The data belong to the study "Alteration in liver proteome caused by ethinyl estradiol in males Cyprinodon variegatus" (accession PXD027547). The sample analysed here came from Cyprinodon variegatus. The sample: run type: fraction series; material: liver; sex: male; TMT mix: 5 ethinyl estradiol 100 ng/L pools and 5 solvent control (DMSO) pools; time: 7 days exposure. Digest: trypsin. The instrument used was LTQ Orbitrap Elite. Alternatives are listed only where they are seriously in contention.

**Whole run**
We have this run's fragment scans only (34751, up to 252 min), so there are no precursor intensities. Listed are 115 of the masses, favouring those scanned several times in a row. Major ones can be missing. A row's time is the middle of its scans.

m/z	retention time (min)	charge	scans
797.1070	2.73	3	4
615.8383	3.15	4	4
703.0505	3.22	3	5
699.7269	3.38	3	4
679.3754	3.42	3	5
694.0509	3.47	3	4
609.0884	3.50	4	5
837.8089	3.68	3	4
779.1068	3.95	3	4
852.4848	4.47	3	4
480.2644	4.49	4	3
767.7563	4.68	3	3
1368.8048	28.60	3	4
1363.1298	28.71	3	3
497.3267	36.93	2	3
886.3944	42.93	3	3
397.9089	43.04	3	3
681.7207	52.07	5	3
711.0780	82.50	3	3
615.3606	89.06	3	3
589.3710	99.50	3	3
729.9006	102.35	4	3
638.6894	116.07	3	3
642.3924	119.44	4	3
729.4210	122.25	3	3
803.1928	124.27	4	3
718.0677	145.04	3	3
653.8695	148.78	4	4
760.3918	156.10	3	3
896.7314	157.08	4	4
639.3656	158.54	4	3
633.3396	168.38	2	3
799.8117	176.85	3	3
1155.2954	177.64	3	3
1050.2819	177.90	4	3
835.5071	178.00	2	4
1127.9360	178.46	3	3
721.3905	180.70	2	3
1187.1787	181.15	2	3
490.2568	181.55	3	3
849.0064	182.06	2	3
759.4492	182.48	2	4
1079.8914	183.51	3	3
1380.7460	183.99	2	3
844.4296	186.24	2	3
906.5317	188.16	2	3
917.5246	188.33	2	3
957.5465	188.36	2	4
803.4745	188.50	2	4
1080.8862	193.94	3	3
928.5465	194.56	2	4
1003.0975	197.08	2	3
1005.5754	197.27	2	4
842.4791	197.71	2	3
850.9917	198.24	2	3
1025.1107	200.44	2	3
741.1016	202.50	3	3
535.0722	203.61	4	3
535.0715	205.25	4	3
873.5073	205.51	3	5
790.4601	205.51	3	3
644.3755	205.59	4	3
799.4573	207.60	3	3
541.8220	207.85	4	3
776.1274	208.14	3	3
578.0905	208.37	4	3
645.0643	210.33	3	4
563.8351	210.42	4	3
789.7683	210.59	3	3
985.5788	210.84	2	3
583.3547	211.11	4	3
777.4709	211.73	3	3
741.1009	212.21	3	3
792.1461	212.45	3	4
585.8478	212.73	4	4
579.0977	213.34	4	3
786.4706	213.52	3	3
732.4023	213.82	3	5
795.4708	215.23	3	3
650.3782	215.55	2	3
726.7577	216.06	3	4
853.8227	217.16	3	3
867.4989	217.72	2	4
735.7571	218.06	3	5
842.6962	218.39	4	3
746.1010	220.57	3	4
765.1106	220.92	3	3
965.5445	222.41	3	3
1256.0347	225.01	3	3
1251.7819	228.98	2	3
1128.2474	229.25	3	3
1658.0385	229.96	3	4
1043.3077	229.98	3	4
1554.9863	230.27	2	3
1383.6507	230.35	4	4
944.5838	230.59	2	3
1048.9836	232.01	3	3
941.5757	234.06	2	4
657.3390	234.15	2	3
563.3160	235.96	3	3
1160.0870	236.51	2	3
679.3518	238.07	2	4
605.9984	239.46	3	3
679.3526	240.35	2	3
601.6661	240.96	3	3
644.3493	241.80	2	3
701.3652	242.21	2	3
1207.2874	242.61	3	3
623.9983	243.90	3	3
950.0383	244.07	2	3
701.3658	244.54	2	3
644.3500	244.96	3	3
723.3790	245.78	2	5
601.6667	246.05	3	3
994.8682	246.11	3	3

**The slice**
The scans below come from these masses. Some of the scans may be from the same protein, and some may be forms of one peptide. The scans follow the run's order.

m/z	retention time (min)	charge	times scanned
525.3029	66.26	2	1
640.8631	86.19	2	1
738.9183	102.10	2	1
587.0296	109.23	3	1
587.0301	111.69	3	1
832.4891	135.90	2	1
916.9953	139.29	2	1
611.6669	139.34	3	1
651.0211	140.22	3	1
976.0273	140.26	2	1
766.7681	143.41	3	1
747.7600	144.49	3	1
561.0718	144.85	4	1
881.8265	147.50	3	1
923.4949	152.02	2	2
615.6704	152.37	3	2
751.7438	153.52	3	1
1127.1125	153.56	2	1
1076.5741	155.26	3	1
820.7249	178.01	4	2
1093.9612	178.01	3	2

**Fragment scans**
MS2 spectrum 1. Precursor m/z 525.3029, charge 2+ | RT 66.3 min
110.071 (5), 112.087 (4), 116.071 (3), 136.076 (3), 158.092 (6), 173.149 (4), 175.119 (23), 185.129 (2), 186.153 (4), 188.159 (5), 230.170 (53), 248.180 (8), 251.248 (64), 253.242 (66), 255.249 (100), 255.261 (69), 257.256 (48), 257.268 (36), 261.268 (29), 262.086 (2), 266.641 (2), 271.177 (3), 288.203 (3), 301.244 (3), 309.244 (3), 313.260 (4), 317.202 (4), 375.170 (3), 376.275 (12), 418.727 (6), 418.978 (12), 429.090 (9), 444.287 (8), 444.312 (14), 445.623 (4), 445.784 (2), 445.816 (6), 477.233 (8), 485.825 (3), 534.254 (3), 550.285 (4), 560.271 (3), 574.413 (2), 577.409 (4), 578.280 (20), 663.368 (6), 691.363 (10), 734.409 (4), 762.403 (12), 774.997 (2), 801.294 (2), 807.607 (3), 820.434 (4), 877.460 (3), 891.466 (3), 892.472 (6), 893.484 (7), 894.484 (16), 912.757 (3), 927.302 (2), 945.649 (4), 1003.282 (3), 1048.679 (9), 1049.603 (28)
Peak annotations: {"175.119": "y1 +R", "288.203": "y2 +I", "317.202": "b1 +[TMT6plex]-S", "477.233": "b2 +C[Carbamidomethyl]", "578.280": "b3 +T", "691.363": "b4 +I", "762.403": "b5 +A", "158.092": "y1-NH3", "271.177": "y2-NH3", "560.271": "b3-H2O", "550.285": "a3", "663.368": "a4", "734.409": "a5", "1049.603": "prec", "112.087": "immonium R-NH3", "230.170": "tag ion"}
Putative IDs:
  [TMT6plex]-SC[Carbamidomethyl]TIAIR	highly likely, 90%

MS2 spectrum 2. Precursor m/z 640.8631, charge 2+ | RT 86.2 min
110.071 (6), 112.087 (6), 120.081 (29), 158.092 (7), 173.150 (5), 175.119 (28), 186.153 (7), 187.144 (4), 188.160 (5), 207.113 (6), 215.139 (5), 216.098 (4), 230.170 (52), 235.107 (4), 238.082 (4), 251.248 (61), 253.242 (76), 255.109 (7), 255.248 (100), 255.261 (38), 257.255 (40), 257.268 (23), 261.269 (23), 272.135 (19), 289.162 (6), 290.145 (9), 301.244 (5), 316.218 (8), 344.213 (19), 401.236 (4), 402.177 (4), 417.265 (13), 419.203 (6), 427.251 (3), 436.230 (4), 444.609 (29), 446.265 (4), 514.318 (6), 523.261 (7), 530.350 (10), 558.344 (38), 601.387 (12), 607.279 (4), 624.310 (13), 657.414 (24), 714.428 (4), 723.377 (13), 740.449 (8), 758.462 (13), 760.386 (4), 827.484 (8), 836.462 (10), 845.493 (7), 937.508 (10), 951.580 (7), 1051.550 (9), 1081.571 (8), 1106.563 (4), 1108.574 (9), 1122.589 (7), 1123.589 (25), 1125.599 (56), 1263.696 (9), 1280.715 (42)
Peak annotations: {"175.119": "y1 +R", "289.162": "y2 +N", "436.230": "y3 +F", "523.261": "y4 +S", "624.310": "y5 +T", "723.377": "y6 +V", "836.462": "y7 +I", "937.508": "y8 +T", "344.213": "b1 +[TMT6plex]-N", "558.344": "b3 +TI", "657.414": "b4 +V", "758.462": "b5 +T", "845.493": "b6 +S", "158.092": "y1-NH3", "272.135": "y2-NH3", "419.203": "y3-NH3", "607.279": "y5-NH3", "427.251": "b2-H2O", "740.449": "b5-H2O", "827.484": "b6-H2O", "316.218": "a1", "417.265": "a2", "530.350": "a3", "1280.715": "prec", "112.087": "immonium R-NH3", "120.081": "immonium F", "230.170": "tag ion"}
Putative IDs:
  [TMT6plex]-NTIVTSFNR	almost certain, 99%

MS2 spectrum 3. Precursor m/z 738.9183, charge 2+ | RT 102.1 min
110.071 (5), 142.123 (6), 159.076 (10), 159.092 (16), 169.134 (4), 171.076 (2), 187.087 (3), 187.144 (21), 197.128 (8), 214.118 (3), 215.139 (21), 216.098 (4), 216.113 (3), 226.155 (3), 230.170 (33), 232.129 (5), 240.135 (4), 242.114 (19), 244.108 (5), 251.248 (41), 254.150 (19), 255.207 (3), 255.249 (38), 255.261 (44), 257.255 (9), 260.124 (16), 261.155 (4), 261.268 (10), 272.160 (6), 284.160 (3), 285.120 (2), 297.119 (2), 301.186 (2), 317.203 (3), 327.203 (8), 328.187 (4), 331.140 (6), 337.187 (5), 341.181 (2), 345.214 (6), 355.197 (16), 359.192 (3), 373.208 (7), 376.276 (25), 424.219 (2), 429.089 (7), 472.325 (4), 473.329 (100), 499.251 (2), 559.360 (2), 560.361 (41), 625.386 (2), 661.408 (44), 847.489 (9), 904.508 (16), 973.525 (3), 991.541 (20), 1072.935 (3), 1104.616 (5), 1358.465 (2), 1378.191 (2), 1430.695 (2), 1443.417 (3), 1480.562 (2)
Peak annotations: {"376.276": "y1 +K[TMT6plex]", "473.329": "y2 +P", "560.361": "y3 +S", "661.408": "y4 +T", "847.489": "y5 +W", "904.508": "y6 +G", "991.541": "y7 +S", "1104.616": "y8 +L", "215.139": "b2 +LT", "272.160": "b3 +G", "373.208": "b4 +T", "973.525": "y7-H2O", "197.128": "b2-H2O", "254.150": "b3-H2O", "355.197": "b4-H2O", "187.144": "a2", "345.214": "a4", "159.076": "int(TG)", "216.113": "int(GW-CO)", "242.114": "int(TGT-H2O)", "244.108": "int(GW)", "260.124": "int(TGT)", "331.140": "int(SGW)", "359.192": "int(GTLS)", "159.092": "immonium W", "230.170": "tag ion"}
Putative IDs:
  LTGTLSGWTSPK[TMT6plex]	almost certain, 99%

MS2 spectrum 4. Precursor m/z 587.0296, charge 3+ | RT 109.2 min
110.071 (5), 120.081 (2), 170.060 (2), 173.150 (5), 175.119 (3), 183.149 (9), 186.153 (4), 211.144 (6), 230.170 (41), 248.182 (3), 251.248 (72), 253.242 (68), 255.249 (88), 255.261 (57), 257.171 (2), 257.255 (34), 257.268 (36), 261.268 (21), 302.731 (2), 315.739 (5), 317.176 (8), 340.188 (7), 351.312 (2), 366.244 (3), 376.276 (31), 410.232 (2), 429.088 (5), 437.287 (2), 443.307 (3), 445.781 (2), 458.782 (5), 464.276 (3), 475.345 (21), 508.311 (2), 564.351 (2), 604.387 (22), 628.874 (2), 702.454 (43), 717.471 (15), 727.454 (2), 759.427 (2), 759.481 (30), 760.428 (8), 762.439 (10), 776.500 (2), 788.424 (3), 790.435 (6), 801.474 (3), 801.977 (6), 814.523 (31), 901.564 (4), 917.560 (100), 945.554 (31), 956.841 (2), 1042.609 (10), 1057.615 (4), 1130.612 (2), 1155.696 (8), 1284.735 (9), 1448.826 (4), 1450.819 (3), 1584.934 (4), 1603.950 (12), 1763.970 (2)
Peak annotations: {"376.276": "y1 +K[TMT6plex]", "475.345": "y2 +V", "604.387": "y3 +E", "717.471": "y4 +L", "814.523": "y5 +P", "1057.615": "y7 +GW", "702.454": "b2 +[TMT6plex]-K[TMT6plex]N[Deamidated]", "759.481": "b3 +G", "945.554": "b4 +W", "1042.609": "b5 +P", "1155.696": "b6 +L", "1284.735": "b7 +E", "464.276": "b4-H2O(2+)", "917.560": "a4", "340.188": "int(PLE)", "230.170": "tag ion"}
Putative IDs:
  [TMT6plex]-K[TMT6plex]N[Deamidated]GWPLEVK[TMT6plex]	almost certain, 99%

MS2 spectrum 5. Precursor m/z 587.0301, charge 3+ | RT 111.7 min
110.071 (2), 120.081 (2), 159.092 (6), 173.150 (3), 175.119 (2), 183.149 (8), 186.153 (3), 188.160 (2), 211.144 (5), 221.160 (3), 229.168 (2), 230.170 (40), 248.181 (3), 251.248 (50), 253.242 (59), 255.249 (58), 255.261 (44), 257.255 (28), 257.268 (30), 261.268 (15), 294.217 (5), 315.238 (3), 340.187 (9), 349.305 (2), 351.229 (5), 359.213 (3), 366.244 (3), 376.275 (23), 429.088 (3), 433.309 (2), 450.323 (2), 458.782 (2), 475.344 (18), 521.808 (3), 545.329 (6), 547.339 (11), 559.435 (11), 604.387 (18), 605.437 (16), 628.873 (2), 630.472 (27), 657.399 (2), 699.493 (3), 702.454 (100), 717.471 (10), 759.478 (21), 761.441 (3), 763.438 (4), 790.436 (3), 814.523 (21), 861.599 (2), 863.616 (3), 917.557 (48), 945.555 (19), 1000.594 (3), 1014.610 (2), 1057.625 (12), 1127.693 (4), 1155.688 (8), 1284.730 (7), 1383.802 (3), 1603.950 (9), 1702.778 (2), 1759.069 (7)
The same precursor as scan 4, but 2 min later. The peaks in common include that scan's b6, b7, y1, y2, y3, y4, y5 and y7.
Peak annotations: {"376.275": "y1 +K[TMT6plex]", "475.344": "y2 +V", "604.387": "y3 +E", "717.471": "y4 +L", "814.523": "y5 +P", "1000.594": "y6 +W", "1057.625": "y7 +G", "294.217": "b1(2+) +[TMT6plex]-K[TMT6plex]", "702.454": "b2 +N[Deamidated]", "759.478": "b3 +G", "945.555": "b4 +W", "521.808": "b5(2+) +P", "1155.688": "b6 +L", "1284.730": "b7 +E", "1383.802": "b8 +V", "559.435": "a1", "917.557": "a4", "1127.693": "a6", "1759.069": "prec", "340.187": "int(PLE)", "159.092": "immonium W", "230.170": "tag ion"}
Putative IDs:
  [TMT6plex]-K[TMT6plex]N[Deamidated]GWPLEVK[TMT6plex]	almost certain, 99%

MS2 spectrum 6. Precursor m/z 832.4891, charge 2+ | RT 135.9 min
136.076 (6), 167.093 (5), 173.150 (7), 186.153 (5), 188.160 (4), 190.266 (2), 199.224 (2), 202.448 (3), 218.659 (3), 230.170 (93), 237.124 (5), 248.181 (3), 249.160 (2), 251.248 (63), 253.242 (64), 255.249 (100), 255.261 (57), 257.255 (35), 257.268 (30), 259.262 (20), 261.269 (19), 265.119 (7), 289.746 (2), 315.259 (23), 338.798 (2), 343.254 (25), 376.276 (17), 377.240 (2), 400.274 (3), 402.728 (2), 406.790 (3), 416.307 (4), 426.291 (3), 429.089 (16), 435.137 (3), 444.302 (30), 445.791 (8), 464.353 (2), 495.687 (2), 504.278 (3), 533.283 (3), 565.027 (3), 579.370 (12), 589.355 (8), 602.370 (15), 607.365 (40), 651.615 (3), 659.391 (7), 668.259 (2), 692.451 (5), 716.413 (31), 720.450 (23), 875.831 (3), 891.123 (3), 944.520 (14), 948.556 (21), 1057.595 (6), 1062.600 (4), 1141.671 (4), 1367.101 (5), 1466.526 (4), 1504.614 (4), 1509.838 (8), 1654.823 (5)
Peak annotations: {"376.276": "y1 +K[TMT6plex]", "602.370": "y3 +PE", "659.391": "y4 +G", "716.413": "y5 +G", "944.520": "y7 +LD", "343.254": "b1 +[TMT6plex]-L", "444.302": "b2 +T", "607.365": "b3 +Y", "720.450": "b4 +I", "948.556": "b6 +LD", "1062.600": "b8 +GG", "426.291": "b2-H2O", "589.355": "b3-H2O", "315.259": "a1", "416.307": "a2", "579.370": "a3", "692.451": "a4", "136.076": "immonium Y", "230.170": "tag ion"}
Putative IDs:
  [TMT6plex]-LTYILDGGPEK[TMT6plex]	almost certain, 99%

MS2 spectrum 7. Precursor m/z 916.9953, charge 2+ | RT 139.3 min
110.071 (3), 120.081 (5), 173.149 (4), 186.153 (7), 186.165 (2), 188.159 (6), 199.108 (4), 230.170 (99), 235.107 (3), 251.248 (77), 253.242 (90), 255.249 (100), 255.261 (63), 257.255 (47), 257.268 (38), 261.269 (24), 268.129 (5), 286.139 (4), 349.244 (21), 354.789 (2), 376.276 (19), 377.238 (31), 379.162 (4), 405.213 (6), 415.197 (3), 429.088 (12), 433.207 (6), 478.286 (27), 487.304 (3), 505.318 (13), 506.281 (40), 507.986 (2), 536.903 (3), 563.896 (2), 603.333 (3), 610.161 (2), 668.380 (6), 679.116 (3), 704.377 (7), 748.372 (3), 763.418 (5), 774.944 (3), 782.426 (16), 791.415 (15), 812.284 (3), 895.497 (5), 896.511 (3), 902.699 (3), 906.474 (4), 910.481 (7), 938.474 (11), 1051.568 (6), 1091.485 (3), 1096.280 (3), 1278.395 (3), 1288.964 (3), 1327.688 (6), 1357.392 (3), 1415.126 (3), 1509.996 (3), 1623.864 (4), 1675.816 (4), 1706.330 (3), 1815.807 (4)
Peak annotations: {"376.276": "y1 +K[TMT6plex]", "505.318": "y2 +E", "668.380": "y3 +Y", "782.426": "y4 +N", "895.497": "y5 +I", "377.238": "b1 +[TMT6plex]-F", "506.281": "b2 +E", "603.333": "b3 +P", "704.377": "b4 +T", "791.415": "b5 +S", "938.474": "b6 +F", "1051.568": "b7 +I", "487.304": "y2-H2O", "349.244": "a1", "478.286": "a2", "763.418": "a5", "910.481": "a6", "268.129": "int(PTS-H2O)", "286.139": "int(PTS)", "433.207": "int(PTSF)", "120.081": "immonium F", "230.170": "tag ion"}
Putative IDs:
  [TMT6plex]-FEPTSFINYEK[TMT6plex]	almost certain, 99%

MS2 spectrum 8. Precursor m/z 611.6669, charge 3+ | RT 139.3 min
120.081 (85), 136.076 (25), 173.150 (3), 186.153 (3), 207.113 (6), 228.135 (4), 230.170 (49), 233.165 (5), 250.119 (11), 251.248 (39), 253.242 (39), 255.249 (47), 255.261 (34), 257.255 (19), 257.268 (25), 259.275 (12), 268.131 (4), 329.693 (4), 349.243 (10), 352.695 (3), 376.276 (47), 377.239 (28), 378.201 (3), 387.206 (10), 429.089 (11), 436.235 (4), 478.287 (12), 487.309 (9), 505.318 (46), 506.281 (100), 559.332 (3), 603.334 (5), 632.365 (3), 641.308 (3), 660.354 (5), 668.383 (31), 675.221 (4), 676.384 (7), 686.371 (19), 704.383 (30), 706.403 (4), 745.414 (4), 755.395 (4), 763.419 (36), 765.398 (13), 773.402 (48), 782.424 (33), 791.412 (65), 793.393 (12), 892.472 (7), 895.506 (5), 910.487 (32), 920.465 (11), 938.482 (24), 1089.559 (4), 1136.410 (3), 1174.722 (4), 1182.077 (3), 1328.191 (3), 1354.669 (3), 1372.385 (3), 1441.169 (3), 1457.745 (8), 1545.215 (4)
The same neutral mass as scan 7, in a different charge state and at about the same time. Shared peaks include scan 7's b4, b5, b6, y1, y2, y3, y4 and y5.
Peak annotations: {"376.276": "y1 +K[TMT6plex]", "505.318": "y2 +E", "668.383": "y3 +Y", "782.424": "y4 +N", "895.506": "y5 +I", "377.239": "b1 +[TMT6plex]-F", "506.281": "b2 +E", "603.334": "b3 +P", "704.383": "b4 +T", "791.412": "b5 +S", "938.482": "b6 +F", "487.309": "y2-H2O", "765.398": "y4-NH3", "686.371": "b4-H2O", "773.402": "b5-H2O", "920.465": "b6-H2O", "349.243": "a1", "478.287": "a2", "676.384": "a4", "763.419": "a5", "910.487": "a6", "228.135": "int(IN)", "120.081": "immonium F", "136.076": "immonium Y", "230.170": "tag ion"}
Putative IDs:
  [TMT6plex]-FEPTSFINYEK[TMT6plex]	almost certain, 99%

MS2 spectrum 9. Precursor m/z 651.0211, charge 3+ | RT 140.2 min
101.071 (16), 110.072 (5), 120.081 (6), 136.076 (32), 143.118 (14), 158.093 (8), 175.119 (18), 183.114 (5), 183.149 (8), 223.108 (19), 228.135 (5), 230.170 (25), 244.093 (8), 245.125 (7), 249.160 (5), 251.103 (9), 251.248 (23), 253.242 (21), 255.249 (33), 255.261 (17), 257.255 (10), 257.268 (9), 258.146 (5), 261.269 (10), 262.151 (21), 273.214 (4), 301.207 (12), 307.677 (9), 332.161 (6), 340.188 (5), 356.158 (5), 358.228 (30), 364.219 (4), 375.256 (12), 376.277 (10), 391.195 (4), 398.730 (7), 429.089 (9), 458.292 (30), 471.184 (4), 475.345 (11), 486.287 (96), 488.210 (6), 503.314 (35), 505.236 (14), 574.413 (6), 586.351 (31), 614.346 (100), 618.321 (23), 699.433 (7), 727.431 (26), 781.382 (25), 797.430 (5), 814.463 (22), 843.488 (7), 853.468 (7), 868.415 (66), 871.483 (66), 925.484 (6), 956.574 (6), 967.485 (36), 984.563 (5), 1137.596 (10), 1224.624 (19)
Peak annotations: {"175.119": "y1 +R", "262.151": "y2 +S", "391.195": "y3 +E", "505.236": "y4 +N", "618.321": "y5 +L", "781.382": "y6 +Y", "868.415": "y7 +S", "967.485": "y8 +V", "1137.596": "y10 +GI", "1224.624": "y11 +S", "301.207": "b1 +[TMT6plex]-A", "358.228": "b2 +G", "486.287": "b3 +Q", "614.346": "b4 +Q", "727.431": "b5 +L", "814.463": "b6 +S", "871.483": "b7 +G", "984.563": "b8 +I", "158.093": "y1-NH3", "245.125": "y2-NH3", "488.210": "y4-NH3", "853.468": "b7-H2O", "273.214": "a1", "458.292": "a3", "586.351": "a4", "699.433": "a5", "843.488": "a7", "956.574": "a8", "223.108": "int(SY-CO)", "228.135": "int(LN)", "244.093": "int(NE)", "251.103": "int(SY)", "258.146": "int(LSG)", "101.071": "immonium Q", "136.076": "immonium Y", "230.170": "tag ion"}
Putative IDs:
  [TMT6plex]-AGQQLSGIVSYLNESR	almost certain, 99%

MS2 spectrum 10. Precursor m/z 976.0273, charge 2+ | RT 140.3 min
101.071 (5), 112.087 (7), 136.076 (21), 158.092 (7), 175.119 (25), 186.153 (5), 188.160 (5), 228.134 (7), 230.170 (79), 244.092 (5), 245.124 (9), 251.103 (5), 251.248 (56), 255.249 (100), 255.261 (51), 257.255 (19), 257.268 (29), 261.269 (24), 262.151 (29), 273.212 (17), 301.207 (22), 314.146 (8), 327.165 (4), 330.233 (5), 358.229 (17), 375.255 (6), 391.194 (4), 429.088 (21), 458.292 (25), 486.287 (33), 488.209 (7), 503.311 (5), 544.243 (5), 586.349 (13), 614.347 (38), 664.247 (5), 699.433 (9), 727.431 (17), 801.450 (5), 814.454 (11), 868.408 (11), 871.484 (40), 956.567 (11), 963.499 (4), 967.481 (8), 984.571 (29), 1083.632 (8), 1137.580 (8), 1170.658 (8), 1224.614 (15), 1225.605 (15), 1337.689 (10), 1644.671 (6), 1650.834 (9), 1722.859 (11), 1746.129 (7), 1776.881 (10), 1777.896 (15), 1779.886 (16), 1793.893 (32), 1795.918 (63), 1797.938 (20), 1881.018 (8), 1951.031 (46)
The same neutral mass as scan 9, at another charge and at about the same time. The peaks in common include scan 9's b8, y1, y2, y3, y7, y8, y10 and y11.
Peak annotations: {"175.119": "y1 +R", "262.151": "y2 +S", "391.194": "y3 +E", "868.408": "y7", "967.481": "y8 +V", "1137.580": "y10 +GI", "1224.614": "y11 +S", "1337.689": "y12 +L", "1650.834": "y15 +GQQ", "301.207": "b1 +[TMT6plex]-A", "358.229": "b2 +G", "486.287": "b3 +Q", "614.347": "b4 +Q", "727.431": "b5 +L", "814.454": "b6 +S", "871.484": "b7 +G", "984.571": "b8 +I", "1083.632": "b9 +V", "1170.658": "b10 +S", "158.092": "y1-NH3", "245.124": "y2-NH3", "488.209": "y4-NH3", "273.212": "a1", "330.233": "a2", "458.292": "a3", "586.349": "a4", "699.433": "a5", "956.567": "a8", "314.146": "int(GQQ)", "101.071": "immonium Q", "112.087": "immonium R-NH3", "136.076": "immonium Y", "230.170": "tag ion"}
Putative IDs:
  [TMT6plex]-AGQQLSGIVSYLNESR	almost certain, 99%

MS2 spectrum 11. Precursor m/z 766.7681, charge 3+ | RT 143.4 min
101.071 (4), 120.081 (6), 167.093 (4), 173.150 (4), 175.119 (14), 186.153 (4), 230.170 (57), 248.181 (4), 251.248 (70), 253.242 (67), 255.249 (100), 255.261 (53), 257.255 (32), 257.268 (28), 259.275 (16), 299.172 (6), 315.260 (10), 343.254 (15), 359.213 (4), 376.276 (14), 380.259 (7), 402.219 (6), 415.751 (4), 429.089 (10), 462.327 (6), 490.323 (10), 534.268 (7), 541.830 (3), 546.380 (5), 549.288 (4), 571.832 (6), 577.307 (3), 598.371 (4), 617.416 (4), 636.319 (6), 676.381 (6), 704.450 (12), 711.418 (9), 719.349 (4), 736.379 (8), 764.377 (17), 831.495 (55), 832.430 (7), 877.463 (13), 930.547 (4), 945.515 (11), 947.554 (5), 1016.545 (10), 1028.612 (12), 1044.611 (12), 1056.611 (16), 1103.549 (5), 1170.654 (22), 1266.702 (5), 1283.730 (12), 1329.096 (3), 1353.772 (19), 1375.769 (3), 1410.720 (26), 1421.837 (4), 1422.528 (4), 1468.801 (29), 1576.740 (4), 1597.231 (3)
Peak annotations: {"376.276": "y1 +K[TMT6plex]", "546.380": "y3 +GL", "617.416": "y4 +A", "704.450": "y5 +S", "541.830": "y8(2+) +H[Carbamidomethyl]AL", "598.371": "y9(2+) +L", "1421.837": "y11 +PE", "711.418": "y11(2+)", "402.219": "b2 +[TMT6plex]-GD", "549.288": "b3 +F", "636.319": "b4 +S", "764.377": "b5 +Q", "877.463": "b6 +L", "1103.549": "b8 +PE", "1410.720": "b10 +LH[Carbamidomethyl]", "832.430": "b13-H2O(2+)", "736.379": "a5", "101.071": "immonium Q", "120.081": "immonium F", "230.170": "tag ion"}
Putative IDs:
  [TMT6plex]-GDFSQLPELH[Carbamidomethyl]ALSAGLK[TMT6plex]	highly likely, 90%

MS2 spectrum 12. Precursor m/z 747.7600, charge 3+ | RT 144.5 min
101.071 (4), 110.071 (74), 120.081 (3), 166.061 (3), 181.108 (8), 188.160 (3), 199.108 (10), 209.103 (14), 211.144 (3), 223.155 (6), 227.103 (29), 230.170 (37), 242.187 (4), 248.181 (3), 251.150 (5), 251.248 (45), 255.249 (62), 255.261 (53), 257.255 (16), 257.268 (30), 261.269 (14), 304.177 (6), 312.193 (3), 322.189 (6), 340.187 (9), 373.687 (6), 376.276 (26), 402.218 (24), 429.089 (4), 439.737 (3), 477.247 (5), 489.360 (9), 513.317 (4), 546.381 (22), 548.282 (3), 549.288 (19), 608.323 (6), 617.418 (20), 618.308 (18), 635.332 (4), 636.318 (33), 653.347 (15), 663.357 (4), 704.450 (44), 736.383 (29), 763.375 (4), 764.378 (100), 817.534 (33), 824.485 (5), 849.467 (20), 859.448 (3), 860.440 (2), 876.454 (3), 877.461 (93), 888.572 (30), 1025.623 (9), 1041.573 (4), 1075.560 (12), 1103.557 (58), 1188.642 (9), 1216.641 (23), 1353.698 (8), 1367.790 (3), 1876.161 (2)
Compared with scan 11, this peptide measures about 57.02 Da lighter. Recurring here: that scan's b4, b5, b6, b8, y1, y3, y4 and y5. Shifted by that mass, divided by the ion's charge: that scan's b10 to 1353.698, y8(2+) to 513.317.
Peak annotations: {"376.276": "y1 +K[TMT6plex]", "489.360": "y2 +L", "546.381": "y3 +G", "617.418": "y4 +A", "704.450": "y5 +S", "817.534": "y6 +L", "888.572": "y7 +A", "1025.623": "y8 +H", "513.317": "y8(2+)", "402.218": "b2 +[TMT6plex]-GD", "549.288": "b3 +F", "636.318": "b4 +S", "764.378": "b5 +Q", "877.461": "b6 +L", "1103.557": "b8 +PE", "1216.641": "b9 +L", "1353.698": "b10 +H", "618.308": "b4-H2O", "859.448": "b6-H2O", "860.440": "b6-NH3", "608.323": "a4", "736.383": "a5", "849.467": "a6", "1075.560": "a8", "1188.642": "a9", "181.108": "int(HA-CO)", "199.108": "int(PE-CO)", "209.103": "int(HA)", "211.144": "int(LP)", "223.155": "int(LH-CO)", "227.103": "int(PE)", "251.150": "int(LH)", "322.189": "int(LHA)", "340.187": "int(LPE)", "477.247": "int(PELH)", "548.282": "int(PELHA)", "101.071": "immonium Q", "110.071": "immonium H", "120.081": "immonium F", "230.170": "tag ion"}
Putative IDs:
  [TMT6plex]-GDFSQLPELHALSAGLK[TMT6plex]	almost certain, 99%

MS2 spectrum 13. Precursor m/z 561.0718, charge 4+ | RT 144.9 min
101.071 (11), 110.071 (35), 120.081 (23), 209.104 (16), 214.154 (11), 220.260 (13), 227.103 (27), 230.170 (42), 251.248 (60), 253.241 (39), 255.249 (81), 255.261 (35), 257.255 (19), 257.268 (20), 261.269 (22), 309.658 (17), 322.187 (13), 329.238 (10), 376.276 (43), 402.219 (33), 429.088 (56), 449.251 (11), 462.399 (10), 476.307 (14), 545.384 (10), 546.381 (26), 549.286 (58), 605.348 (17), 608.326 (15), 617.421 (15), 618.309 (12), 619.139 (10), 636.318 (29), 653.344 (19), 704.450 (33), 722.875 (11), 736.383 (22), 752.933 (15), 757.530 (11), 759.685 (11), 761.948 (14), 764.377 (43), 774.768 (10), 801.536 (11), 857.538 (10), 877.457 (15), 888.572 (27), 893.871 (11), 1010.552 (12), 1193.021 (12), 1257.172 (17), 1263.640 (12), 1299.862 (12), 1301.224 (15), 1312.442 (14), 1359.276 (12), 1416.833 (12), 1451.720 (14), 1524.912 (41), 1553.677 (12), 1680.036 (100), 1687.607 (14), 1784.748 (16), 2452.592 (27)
Same neutral mass as scan 12, at another charge and at about the same time. Shared peaks include scan 12's b4, b5, b6, y1, y3, y4, y5 and y7.
Peak annotations: {"376.276": "y1 +K[TMT6plex]", "546.381": "y3 +GL", "617.421": "y4 +A", "704.450": "y5 +S", "888.572": "y7 +AL", "402.219": "b2 +[TMT6plex]-GD", "549.286": "b3 +F", "636.318": "b4 +S", "764.377": "b5 +Q", "877.457": "b6 +L", "618.309": "b4-H2O", "608.326": "a4", "736.383": "a5", "322.187": "int(LHA)", "101.071": "immonium Q", "110.071": "immonium H", "120.081": "immonium F", "230.170": "tag ion"}
Putative IDs:
  [TMT6plex]-GDFSQLPELHALSAGLK[TMT6plex]	almost certain, 99%

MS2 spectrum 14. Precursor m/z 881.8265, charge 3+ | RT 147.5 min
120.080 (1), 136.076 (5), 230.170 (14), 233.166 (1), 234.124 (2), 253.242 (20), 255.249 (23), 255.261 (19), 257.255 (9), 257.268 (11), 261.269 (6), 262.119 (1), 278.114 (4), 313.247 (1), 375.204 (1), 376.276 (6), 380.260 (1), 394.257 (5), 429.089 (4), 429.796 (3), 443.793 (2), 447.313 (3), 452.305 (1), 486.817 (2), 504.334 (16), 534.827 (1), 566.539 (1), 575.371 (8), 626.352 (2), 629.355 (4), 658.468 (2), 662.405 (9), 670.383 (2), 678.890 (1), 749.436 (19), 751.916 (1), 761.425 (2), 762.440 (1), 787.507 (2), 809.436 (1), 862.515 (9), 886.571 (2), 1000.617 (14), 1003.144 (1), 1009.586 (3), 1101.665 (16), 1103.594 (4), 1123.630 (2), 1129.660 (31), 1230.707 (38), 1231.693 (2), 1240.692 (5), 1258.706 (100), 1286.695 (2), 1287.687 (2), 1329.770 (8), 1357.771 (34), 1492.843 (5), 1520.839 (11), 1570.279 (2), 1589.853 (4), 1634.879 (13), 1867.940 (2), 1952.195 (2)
Peak annotations: {"376.276": "y1 +K[TMT6plex]", "447.313": "y2 +A", "504.334": "y3 +G", "575.371": "y4 +A", "662.405": "y5 +S", "749.436": "y6 +S", "862.515": "y7 +L", "1009.586": "y8 +F", "1123.630": "y9 +N", "1286.695": "y10 +Y", "658.468": "b2 +[TMT6plex]-AK[TMT6plex]", "787.507": "b3 +E", "394.257": "b3(2+)", "886.571": "b4 +V", "443.793": "b4(2+)", "1000.617": "b5 +N", "1129.660": "b6 +E", "1258.706": "b7 +E", "1357.771": "b8 +V", "1520.839": "b9 +Y", "1634.879": "b10 +N", "1240.692": "b7-H2O", "670.383": "b8-H2O(2+)", "751.916": "b9-H2O(2+)", "809.436": "b10-NH3(2+)", "1101.665": "a6", "1230.707": "a7", "1329.770": "a8", "1492.843": "a9", "234.124": "int(NF-CO)", "262.119": "int(NF)", "278.114": "int(YN)", "375.204": "int(NFL)", "120.080": "immonium F", "136.076": "immonium Y", "230.170": "tag ion"}
Putative IDs:
  [TMT6plex]-AK[TMT6plex]EVNEEVYNFLSSAGAK[TMT6plex]	almost certain, 99%

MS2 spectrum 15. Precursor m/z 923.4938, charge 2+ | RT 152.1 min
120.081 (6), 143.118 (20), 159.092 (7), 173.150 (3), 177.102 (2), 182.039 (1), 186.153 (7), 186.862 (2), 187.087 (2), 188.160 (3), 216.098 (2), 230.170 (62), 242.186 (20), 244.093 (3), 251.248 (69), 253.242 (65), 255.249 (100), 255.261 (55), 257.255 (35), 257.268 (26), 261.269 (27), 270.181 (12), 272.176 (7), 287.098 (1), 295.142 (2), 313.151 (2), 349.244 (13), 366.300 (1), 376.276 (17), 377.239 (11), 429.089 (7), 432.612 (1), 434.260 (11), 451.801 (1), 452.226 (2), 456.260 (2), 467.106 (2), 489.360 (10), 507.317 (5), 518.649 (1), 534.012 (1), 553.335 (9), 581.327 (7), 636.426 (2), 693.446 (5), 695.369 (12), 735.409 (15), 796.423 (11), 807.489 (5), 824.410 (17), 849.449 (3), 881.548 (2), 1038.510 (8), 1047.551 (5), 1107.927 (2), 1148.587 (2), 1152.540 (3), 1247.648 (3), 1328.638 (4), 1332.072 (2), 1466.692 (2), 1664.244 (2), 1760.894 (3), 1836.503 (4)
Peak annotations: {"376.276": "y1 +K[TMT6plex]", "489.360": "y2 +L", "636.426": "y3 +F", "693.446": "y4 +G", "807.489": "y5 +N", "377.239": "b1 +[TMT6plex]-F", "434.260": "b2 +G", "581.327": "b3 +F", "695.369": "b4 +N", "824.410": "b5 +E", "1038.510": "b7 +VD", "1152.540": "b8 +N", "1247.648": "y9-NH3", "349.244": "a1", "553.335": "a3", "120.081": "immonium F", "230.170": "tag ion"}
Putative IDs:
  [TMT6plex]-FGFNEVDNGFLK[TMT6plex] picked at isotope +1	about even, 45%
  [TMT6plex]-FGFNEVDN[Deamidated]GFLK[TMT6plex]	about even, 45%

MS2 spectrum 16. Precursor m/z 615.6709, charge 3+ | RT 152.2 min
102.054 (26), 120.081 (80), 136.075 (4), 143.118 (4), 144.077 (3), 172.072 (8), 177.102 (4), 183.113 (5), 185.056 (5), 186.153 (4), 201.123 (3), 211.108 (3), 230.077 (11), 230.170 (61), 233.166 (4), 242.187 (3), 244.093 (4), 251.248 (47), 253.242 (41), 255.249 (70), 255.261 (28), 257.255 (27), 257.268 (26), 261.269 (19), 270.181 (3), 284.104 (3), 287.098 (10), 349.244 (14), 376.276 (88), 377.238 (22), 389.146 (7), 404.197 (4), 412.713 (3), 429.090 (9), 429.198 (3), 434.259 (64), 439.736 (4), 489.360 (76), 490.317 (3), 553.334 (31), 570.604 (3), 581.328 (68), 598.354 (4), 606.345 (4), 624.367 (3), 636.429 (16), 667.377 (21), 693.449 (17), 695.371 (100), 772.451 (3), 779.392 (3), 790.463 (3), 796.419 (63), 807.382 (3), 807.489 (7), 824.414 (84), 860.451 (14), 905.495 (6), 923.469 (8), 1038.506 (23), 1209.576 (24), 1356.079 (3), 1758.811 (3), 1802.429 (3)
Peak annotations: {"376.276": "y1 +K[TMT6plex]", "489.360": "y2 +L", "636.429": "y3 +F", "693.449": "y4 +G", "807.489": "y5 +N", "377.238": "b1 +[TMT6plex]-F", "434.259": "b2 +G", "581.328": "b3 +F", "695.371": "b4 +N", "824.414": "b5 +E", "1038.506": "b7 +VD", "1209.576": "b9 +NG", "790.463": "y5-NH3", "905.495": "y6-NH3", "807.382": "b5-NH3", "349.244": "a1", "553.334": "a3", "667.377": "a4", "796.419": "a5", "144.077": "int(NG-CO)", "172.072": "int(NG)", "230.077": "int(DN)", "244.093": "int(NE)", "287.098": "int(DNG)", "102.054": "immonium E", "120.081": "immonium F", "230.170": "tag ion"}
Putative IDs:
  [TMT6plex]-FGFNEVDNGFLK[TMT6plex]	almost certain, 99%

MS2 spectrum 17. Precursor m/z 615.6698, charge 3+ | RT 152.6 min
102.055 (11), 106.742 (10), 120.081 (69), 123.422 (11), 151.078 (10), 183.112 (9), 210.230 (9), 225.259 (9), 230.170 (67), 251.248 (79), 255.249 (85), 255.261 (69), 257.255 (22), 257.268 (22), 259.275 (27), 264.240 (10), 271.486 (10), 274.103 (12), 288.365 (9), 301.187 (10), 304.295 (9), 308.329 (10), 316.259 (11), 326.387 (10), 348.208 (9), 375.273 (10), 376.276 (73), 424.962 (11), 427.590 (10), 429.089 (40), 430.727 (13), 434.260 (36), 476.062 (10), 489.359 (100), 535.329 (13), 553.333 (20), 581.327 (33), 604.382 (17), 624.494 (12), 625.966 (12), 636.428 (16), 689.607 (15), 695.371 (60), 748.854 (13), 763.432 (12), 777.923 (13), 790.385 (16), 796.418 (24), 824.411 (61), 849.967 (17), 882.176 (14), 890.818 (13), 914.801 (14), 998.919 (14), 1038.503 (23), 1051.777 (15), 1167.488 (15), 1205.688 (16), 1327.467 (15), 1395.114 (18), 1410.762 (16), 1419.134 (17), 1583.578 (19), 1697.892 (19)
Same precursor as scan 16 and at about the same time. The peaks in common include scan 16's b2, b3, b4, b5, b7, y1, y2 and y3.
Peak annotations: {"376.276": "y1 +K[TMT6plex]", "489.359": "y2 +L", "636.428": "y3 +F", "434.260": "b2 +[TMT6plex]-FG", "581.327": "b3 +F", "695.371": "b4 +N", "824.411": "b5 +E", "1038.503": "b7 +VD", "553.333": "a3", "796.418": "a5", "102.055": "immonium E", "120.081": "immonium F", "230.170": "tag ion"}
Putative IDs:
  [TMT6plex]-FGFNEVDNGFLK[TMT6plex]	almost certain, 99%

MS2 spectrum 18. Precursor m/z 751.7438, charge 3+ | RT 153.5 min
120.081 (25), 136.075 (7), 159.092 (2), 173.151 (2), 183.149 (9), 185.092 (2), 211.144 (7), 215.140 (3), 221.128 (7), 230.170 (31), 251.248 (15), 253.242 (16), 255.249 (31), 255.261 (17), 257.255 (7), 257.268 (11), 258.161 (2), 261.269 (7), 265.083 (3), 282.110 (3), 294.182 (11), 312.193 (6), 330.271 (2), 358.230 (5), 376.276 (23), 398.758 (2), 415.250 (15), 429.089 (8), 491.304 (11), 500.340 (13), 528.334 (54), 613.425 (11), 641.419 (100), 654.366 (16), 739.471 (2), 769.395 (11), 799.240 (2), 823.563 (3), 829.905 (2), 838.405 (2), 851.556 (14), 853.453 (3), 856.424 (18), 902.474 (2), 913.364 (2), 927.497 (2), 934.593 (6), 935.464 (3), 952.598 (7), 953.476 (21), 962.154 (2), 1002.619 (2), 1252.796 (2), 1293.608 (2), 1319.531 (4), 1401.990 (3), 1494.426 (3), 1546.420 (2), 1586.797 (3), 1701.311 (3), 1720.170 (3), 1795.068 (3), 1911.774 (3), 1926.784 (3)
Peak annotations: {"376.276": "y1 +K[TMT6plex]", "491.304": "y2 +D", "654.366": "y3 +Y", "769.395": "y4 +D", "856.424": "y5 +S", "953.476": "y6 +P", "358.230": "b1 +[TMT6plex]-Q", "415.250": "b2 +G", "528.334": "b3 +L", "641.419": "b4 +L", "851.556": "b6 +PL", "952.598": "b7 +T", "935.464": "y6-H2O", "934.593": "b7-H2O", "500.340": "a3", "613.425": "a4", "823.563": "a6", "183.149": "int(LP-CO)", "185.092": "int(PS)", "211.144": "int(LP)", "215.140": "int(LT)", "294.182": "int(PLT-H2O)", "312.193": "int(PLT)", "120.081": "immonium F", "136.075": "immonium Y", "230.170": "tag ion"}
Putative IDs:
  [TMT6plex]-QGLLPLTFSNPSDYDK[TMT6plex]	almost certain, 99%

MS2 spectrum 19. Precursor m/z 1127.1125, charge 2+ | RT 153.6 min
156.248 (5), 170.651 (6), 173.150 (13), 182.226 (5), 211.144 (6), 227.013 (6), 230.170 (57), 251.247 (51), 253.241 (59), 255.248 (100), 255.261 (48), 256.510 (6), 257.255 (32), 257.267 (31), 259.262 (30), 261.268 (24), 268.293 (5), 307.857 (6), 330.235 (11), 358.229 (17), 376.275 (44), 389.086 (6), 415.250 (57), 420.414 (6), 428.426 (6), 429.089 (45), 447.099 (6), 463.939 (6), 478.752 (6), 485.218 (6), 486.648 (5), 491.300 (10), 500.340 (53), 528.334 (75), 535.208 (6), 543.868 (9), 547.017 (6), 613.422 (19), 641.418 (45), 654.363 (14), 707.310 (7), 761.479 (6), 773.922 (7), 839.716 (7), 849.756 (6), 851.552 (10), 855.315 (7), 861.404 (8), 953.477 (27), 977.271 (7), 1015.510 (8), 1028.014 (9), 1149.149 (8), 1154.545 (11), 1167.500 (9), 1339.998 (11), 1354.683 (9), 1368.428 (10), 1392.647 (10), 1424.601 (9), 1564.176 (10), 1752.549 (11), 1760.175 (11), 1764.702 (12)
Same neutral mass as scan 18, in a different charge state and at about the same time. Recurring here: that scan's b2, b3, b4, b6, y1, y2, y3 and y6.
Peak annotations: {"376.275": "y1 +K[TMT6plex]", "491.300": "y2 +D", "654.363": "y3 +Y", "953.477": "y6 +PSD", "1154.545": "y8 +SN", "358.229": "b1 +[TMT6plex]-Q", "415.250": "b2 +G", "528.334": "b3 +L", "641.418": "b4 +L", "851.552": "b6 +PL", "330.235": "a1", "500.340": "a3", "613.422": "a4", "230.170": "tag ion"}
Putative IDs:
  [TMT6plex]-QGLLPLTFSNPSDYDK[TMT6plex]	almost certain, 99%

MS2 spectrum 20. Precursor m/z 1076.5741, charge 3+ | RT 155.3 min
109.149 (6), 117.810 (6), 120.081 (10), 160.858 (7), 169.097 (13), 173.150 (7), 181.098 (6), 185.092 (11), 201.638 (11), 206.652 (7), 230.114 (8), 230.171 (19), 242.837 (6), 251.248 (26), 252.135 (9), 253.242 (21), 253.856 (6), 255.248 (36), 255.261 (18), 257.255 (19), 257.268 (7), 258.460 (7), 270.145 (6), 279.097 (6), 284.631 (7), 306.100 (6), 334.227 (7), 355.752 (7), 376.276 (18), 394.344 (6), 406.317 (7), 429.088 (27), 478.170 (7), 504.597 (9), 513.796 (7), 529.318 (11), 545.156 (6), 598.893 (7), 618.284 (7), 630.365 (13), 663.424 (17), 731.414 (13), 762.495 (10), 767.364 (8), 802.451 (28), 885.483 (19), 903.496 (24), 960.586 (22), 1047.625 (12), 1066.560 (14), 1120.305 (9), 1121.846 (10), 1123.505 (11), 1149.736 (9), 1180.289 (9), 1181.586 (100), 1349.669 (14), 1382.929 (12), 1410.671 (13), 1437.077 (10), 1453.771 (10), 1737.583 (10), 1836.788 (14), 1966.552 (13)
Peak annotations: {"376.276": "y1 +K[TMT6plex]", "663.424": "y4 +SSI", "762.495": "y5 +V", "960.586": "y7 +PT", "1047.625": "y8 +S", "529.318": "b3 +[TMT6plex]-GLE", "630.365": "b4 +T", "731.414": "b5 +T", "802.451": "b6 +A", "903.496": "b7 +T", "1066.560": "b8 +Y", "1181.586": "b9 +D", "1349.669": "b11 +PA", "885.483": "b7-H2O", "252.135": "int(PAT-H2O)", "270.145": "int(PAT)", "120.081": "immonium F", "230.171": "tag ion"}
Putative IDs:
  [TMT6plex]-GLETTATYDPATQEFVLNSPTVSSIK[TMT6plex]	almost certain, 99%

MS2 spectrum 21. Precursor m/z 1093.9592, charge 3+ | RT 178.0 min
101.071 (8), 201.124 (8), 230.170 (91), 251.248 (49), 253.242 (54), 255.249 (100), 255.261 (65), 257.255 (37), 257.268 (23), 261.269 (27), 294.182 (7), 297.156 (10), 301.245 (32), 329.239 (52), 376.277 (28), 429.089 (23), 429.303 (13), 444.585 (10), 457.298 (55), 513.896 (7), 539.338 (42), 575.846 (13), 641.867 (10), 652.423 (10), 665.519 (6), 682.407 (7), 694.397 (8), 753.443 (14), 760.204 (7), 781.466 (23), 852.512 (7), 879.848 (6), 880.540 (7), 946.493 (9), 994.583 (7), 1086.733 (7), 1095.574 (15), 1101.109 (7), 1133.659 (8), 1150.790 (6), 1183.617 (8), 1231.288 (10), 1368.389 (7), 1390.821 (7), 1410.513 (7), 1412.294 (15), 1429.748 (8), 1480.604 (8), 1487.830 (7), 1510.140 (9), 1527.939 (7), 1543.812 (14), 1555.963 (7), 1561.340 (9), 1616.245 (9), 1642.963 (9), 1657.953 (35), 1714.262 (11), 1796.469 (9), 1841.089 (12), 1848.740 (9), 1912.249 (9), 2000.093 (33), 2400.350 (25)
Peak annotations: {"376.277": "y1 +K[TMT6plex]", "539.338": "y2 +Y", "652.423": "y3 +I", "781.466": "y4 +E", "880.540": "y5 +V", "1412.294": "y24(2+)", "329.239": "b1 +[TMT6plex]-V", "457.298": "b2 +Q", "682.407": "b4 +PQ", "753.443": "b5 +A", "852.512": "b6 +V", "994.583": "b8 +AA", "575.846": "b9(2+) +R", "1657.953": "b14", "2000.093": "b17 +IND", "2400.350": "b21", "1133.659": "b9-NH3", "301.245": "a1", "429.303": "a2", "294.182": "int(PPV)", "297.156": "int(PQA)", "101.071": "immonium Q", "230.170": "tag ion"}
Putative IDs:
  [TMT6plex]-VQPQAVAARPPVVDINDLSSLVEIYK[TMT6plex]	almost certain, 99%

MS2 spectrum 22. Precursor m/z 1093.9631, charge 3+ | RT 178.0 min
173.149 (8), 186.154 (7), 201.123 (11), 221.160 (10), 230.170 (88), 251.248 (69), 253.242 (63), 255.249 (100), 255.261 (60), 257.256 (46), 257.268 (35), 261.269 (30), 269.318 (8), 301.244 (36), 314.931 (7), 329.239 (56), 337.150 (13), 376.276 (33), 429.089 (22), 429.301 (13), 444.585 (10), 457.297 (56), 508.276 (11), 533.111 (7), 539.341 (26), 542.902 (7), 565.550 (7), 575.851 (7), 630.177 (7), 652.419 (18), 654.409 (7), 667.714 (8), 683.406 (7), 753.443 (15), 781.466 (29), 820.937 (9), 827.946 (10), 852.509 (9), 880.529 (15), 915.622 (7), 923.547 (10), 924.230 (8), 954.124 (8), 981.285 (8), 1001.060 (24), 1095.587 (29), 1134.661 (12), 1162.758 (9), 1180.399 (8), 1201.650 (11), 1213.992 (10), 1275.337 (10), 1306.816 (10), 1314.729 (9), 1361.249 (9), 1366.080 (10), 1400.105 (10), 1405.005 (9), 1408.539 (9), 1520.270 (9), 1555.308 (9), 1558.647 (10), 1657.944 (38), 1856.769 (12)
The same precursor as scan 21 and at about the same time. Shared peaks include that scan's b6, b9(2+), b14, y1, y2, y3, y4 and y5.
Peak annotations: {"376.276": "y1 +K[TMT6plex]", "539.341": "y2 +Y", "652.419": "y3 +I", "781.466": "y4 +E", "880.529": "y5 +V", "329.239": "b1 +[TMT6plex]-V", "457.297": "b2 +Q", "753.443": "b5 +PQA", "852.509": "b6 +V", "923.547": "b7 +A", "575.851": "b9(2+) +AR", "1657.944": "b14", "1314.729": "b23(2+)", "1134.661": "y18-H2O(2+)", "301.244": "a1", "429.301": "a2", "508.276": "int(PPVVD)", "230.170": "tag ion"}
Putative IDs:
  [TMT6plex]-VQPQAVAARPPVVDINDLSSLVEIYK[TMT6plex]	highly likely, 90%

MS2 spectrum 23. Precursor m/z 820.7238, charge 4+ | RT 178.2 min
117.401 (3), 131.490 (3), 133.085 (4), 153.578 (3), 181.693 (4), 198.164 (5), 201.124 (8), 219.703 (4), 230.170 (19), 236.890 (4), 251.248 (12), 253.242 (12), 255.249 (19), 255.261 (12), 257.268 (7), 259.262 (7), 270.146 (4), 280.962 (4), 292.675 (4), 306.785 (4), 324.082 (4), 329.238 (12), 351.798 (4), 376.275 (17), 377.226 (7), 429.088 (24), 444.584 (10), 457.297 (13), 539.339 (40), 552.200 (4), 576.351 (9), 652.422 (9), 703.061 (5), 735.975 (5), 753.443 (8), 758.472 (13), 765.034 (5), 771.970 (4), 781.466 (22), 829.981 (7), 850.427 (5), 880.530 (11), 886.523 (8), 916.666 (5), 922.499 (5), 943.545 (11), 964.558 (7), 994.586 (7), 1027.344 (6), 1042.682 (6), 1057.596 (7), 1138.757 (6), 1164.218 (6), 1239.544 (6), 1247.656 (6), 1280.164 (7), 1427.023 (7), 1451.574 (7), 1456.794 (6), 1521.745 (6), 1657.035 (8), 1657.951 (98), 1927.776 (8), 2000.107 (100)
Same neutral mass as scan 22, at another charge and at about the same time. Shared peaks include that scan's b2, b5, b14, y1, y2, y3, y4 and y5.
Peak annotations: {"376.275": "y1 +K[TMT6plex]", "539.339": "y2 +Y", "652.422": "y3 +I", "781.466": "y4 +E", "880.530": "y5 +V", "329.238": "b1 +[TMT6plex]-V", "457.297": "b2 +Q", "753.443": "b5 +PQA", "994.586": "b8 +VAA", "771.970": "b13(2+)", "1657.951": "b14 +D", "2000.107": "b17 +IND", "201.124": "int(LS)", "230.170": "tag ion"}
Putative IDs:
  [TMT6plex]-VQPQAVAARPPVVDINDLSSLVEIYK[TMT6plex]	highly likely, 90%

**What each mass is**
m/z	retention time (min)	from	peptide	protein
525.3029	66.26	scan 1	[TMT6plex]-SC[Carbamidomethyl]TIAIR	Acyl-coenzyme A oxidase (A0A3Q2D1G6)
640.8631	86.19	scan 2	[TMT6plex]-NTIVTSFNR	Aconitase 2, mitochondrial (A0A3Q2FJS2)
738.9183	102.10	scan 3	LTGTLSGWTSPK[TMT6plex]	Aconitase 2, mitochondrial (A0A3Q2FJS2)
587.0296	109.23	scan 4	[TMT6plex]-K[TMT6plex]N[Deamidated]GWPLEVK[TMT6plex]	Aconitase 2, mitochondrial (A0A3Q2FJS2)
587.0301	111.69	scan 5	[TMT6plex]-K[TMT6plex]N[Deamidated]GWPLEVK[TMT6plex]	Aconitase 2, mitochondrial (A0A3Q2FJS2)
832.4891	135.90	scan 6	[TMT6plex]-LTYILDGGPEK[TMT6plex]	Acyl-coenzyme A oxidase (A0A3Q2D1G6)
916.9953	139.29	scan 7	[TMT6plex]-FEPTSFINYEK[TMT6plex]	Aconitase 2, mitochondrial (A0A3Q2FJS2)
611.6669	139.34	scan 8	[TMT6plex]-FEPTSFINYEK[TMT6plex]	Aconitase 2, mitochondrial (A0A3Q2FJS2)
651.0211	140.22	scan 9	[TMT6plex]-AGQQLSGIVSYLNESR	Acyl-coenzyme A oxidase (A0A3Q2D1G6)
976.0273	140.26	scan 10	[TMT6plex]-AGQQLSGIVSYLNESR	Acyl-coenzyme A oxidase (A0A3Q2D1G6)
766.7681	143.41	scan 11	[TMT6plex]-GDFSQLPELH[Carbamidomethyl]ALSAGLK[TMT6plex]	Acyl-coenzyme A oxidase (A0A3Q2D1G6)
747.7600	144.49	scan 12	[TMT6plex]-GDFSQLPELHALSAGLK[TMT6plex]	Acyl-coenzyme A oxidase (A0A3Q2D1G6)
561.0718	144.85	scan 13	[TMT6plex]-GDFSQLPELHALSAGLK[TMT6plex]	Acyl-coenzyme A oxidase (A0A3Q2D1G6)
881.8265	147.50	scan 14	[TMT6plex]-AK[TMT6plex]EVNEEVYNFLSSAGAK[TMT6plex]	Aconitase 2, mitochondrial (A0A3Q2FJS2)
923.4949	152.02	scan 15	[TMT6plex]-FGFNEVDNGFLK[TMT6plex] picked at isotope +1 (uncertain)	Acyl-coenzyme A oxidase (A0A3Q2D1G6)
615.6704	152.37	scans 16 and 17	[TMT6plex]-FGFNEVDNGFLK[TMT6plex]	Acyl-coenzyme A oxidase (A0A3Q2D1G6)
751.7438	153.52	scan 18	[TMT6plex]-QGLLPLTFSNPSDYDK[TMT6plex]	Aconitase 2, mitochondrial (A0A3Q2FJS2)
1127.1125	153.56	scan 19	[TMT6plex]-QGLLPLTFSNPSDYDK[TMT6plex]	Aconitase 2, mitochondrial (A0A3Q2FJS2)
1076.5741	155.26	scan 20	[TMT6plex]-GLETTATYDPATQEFVLNSPTVSSIK[TMT6plex]	Acyl-coenzyme A oxidase (A0A3Q2D1G6)
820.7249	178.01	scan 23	[TMT6plex]-VQPQAVAARPPVVDINDLSSLVEIYK[TMT6plex]	Acyl-coenzyme A oxidase (A0A3Q2D1G6)
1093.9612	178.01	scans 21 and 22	[TMT6plex]-VQPQAVAARPPVVDINDLSSLVEIYK[TMT6plex]	Acyl-coenzyme A oxidase (A0A3Q2D1G6)

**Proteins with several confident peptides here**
- Scans 1, 6, 9, 10, 11, 12, 13, 15, 16, 17, 20, 21, 22 and 23: 7 peptides of Acyl-coenzyme A oxidase (A0A3Q2D1G6). These scans cover residues 19-29, 149-174, 230-241, 296-302, 362-378, 444-459 and 463-488 of its 661 residues.
- Scans 2, 3, 4, 5, 7, 8, 14, 18 and 19: 6 peptides of Aconitase 2, mitochondrial (A0A3Q2FJS2). These scans cover residues 30-40, 136-153, 227-238, 363-371, 430-438 and 666-681 of its 744 residues.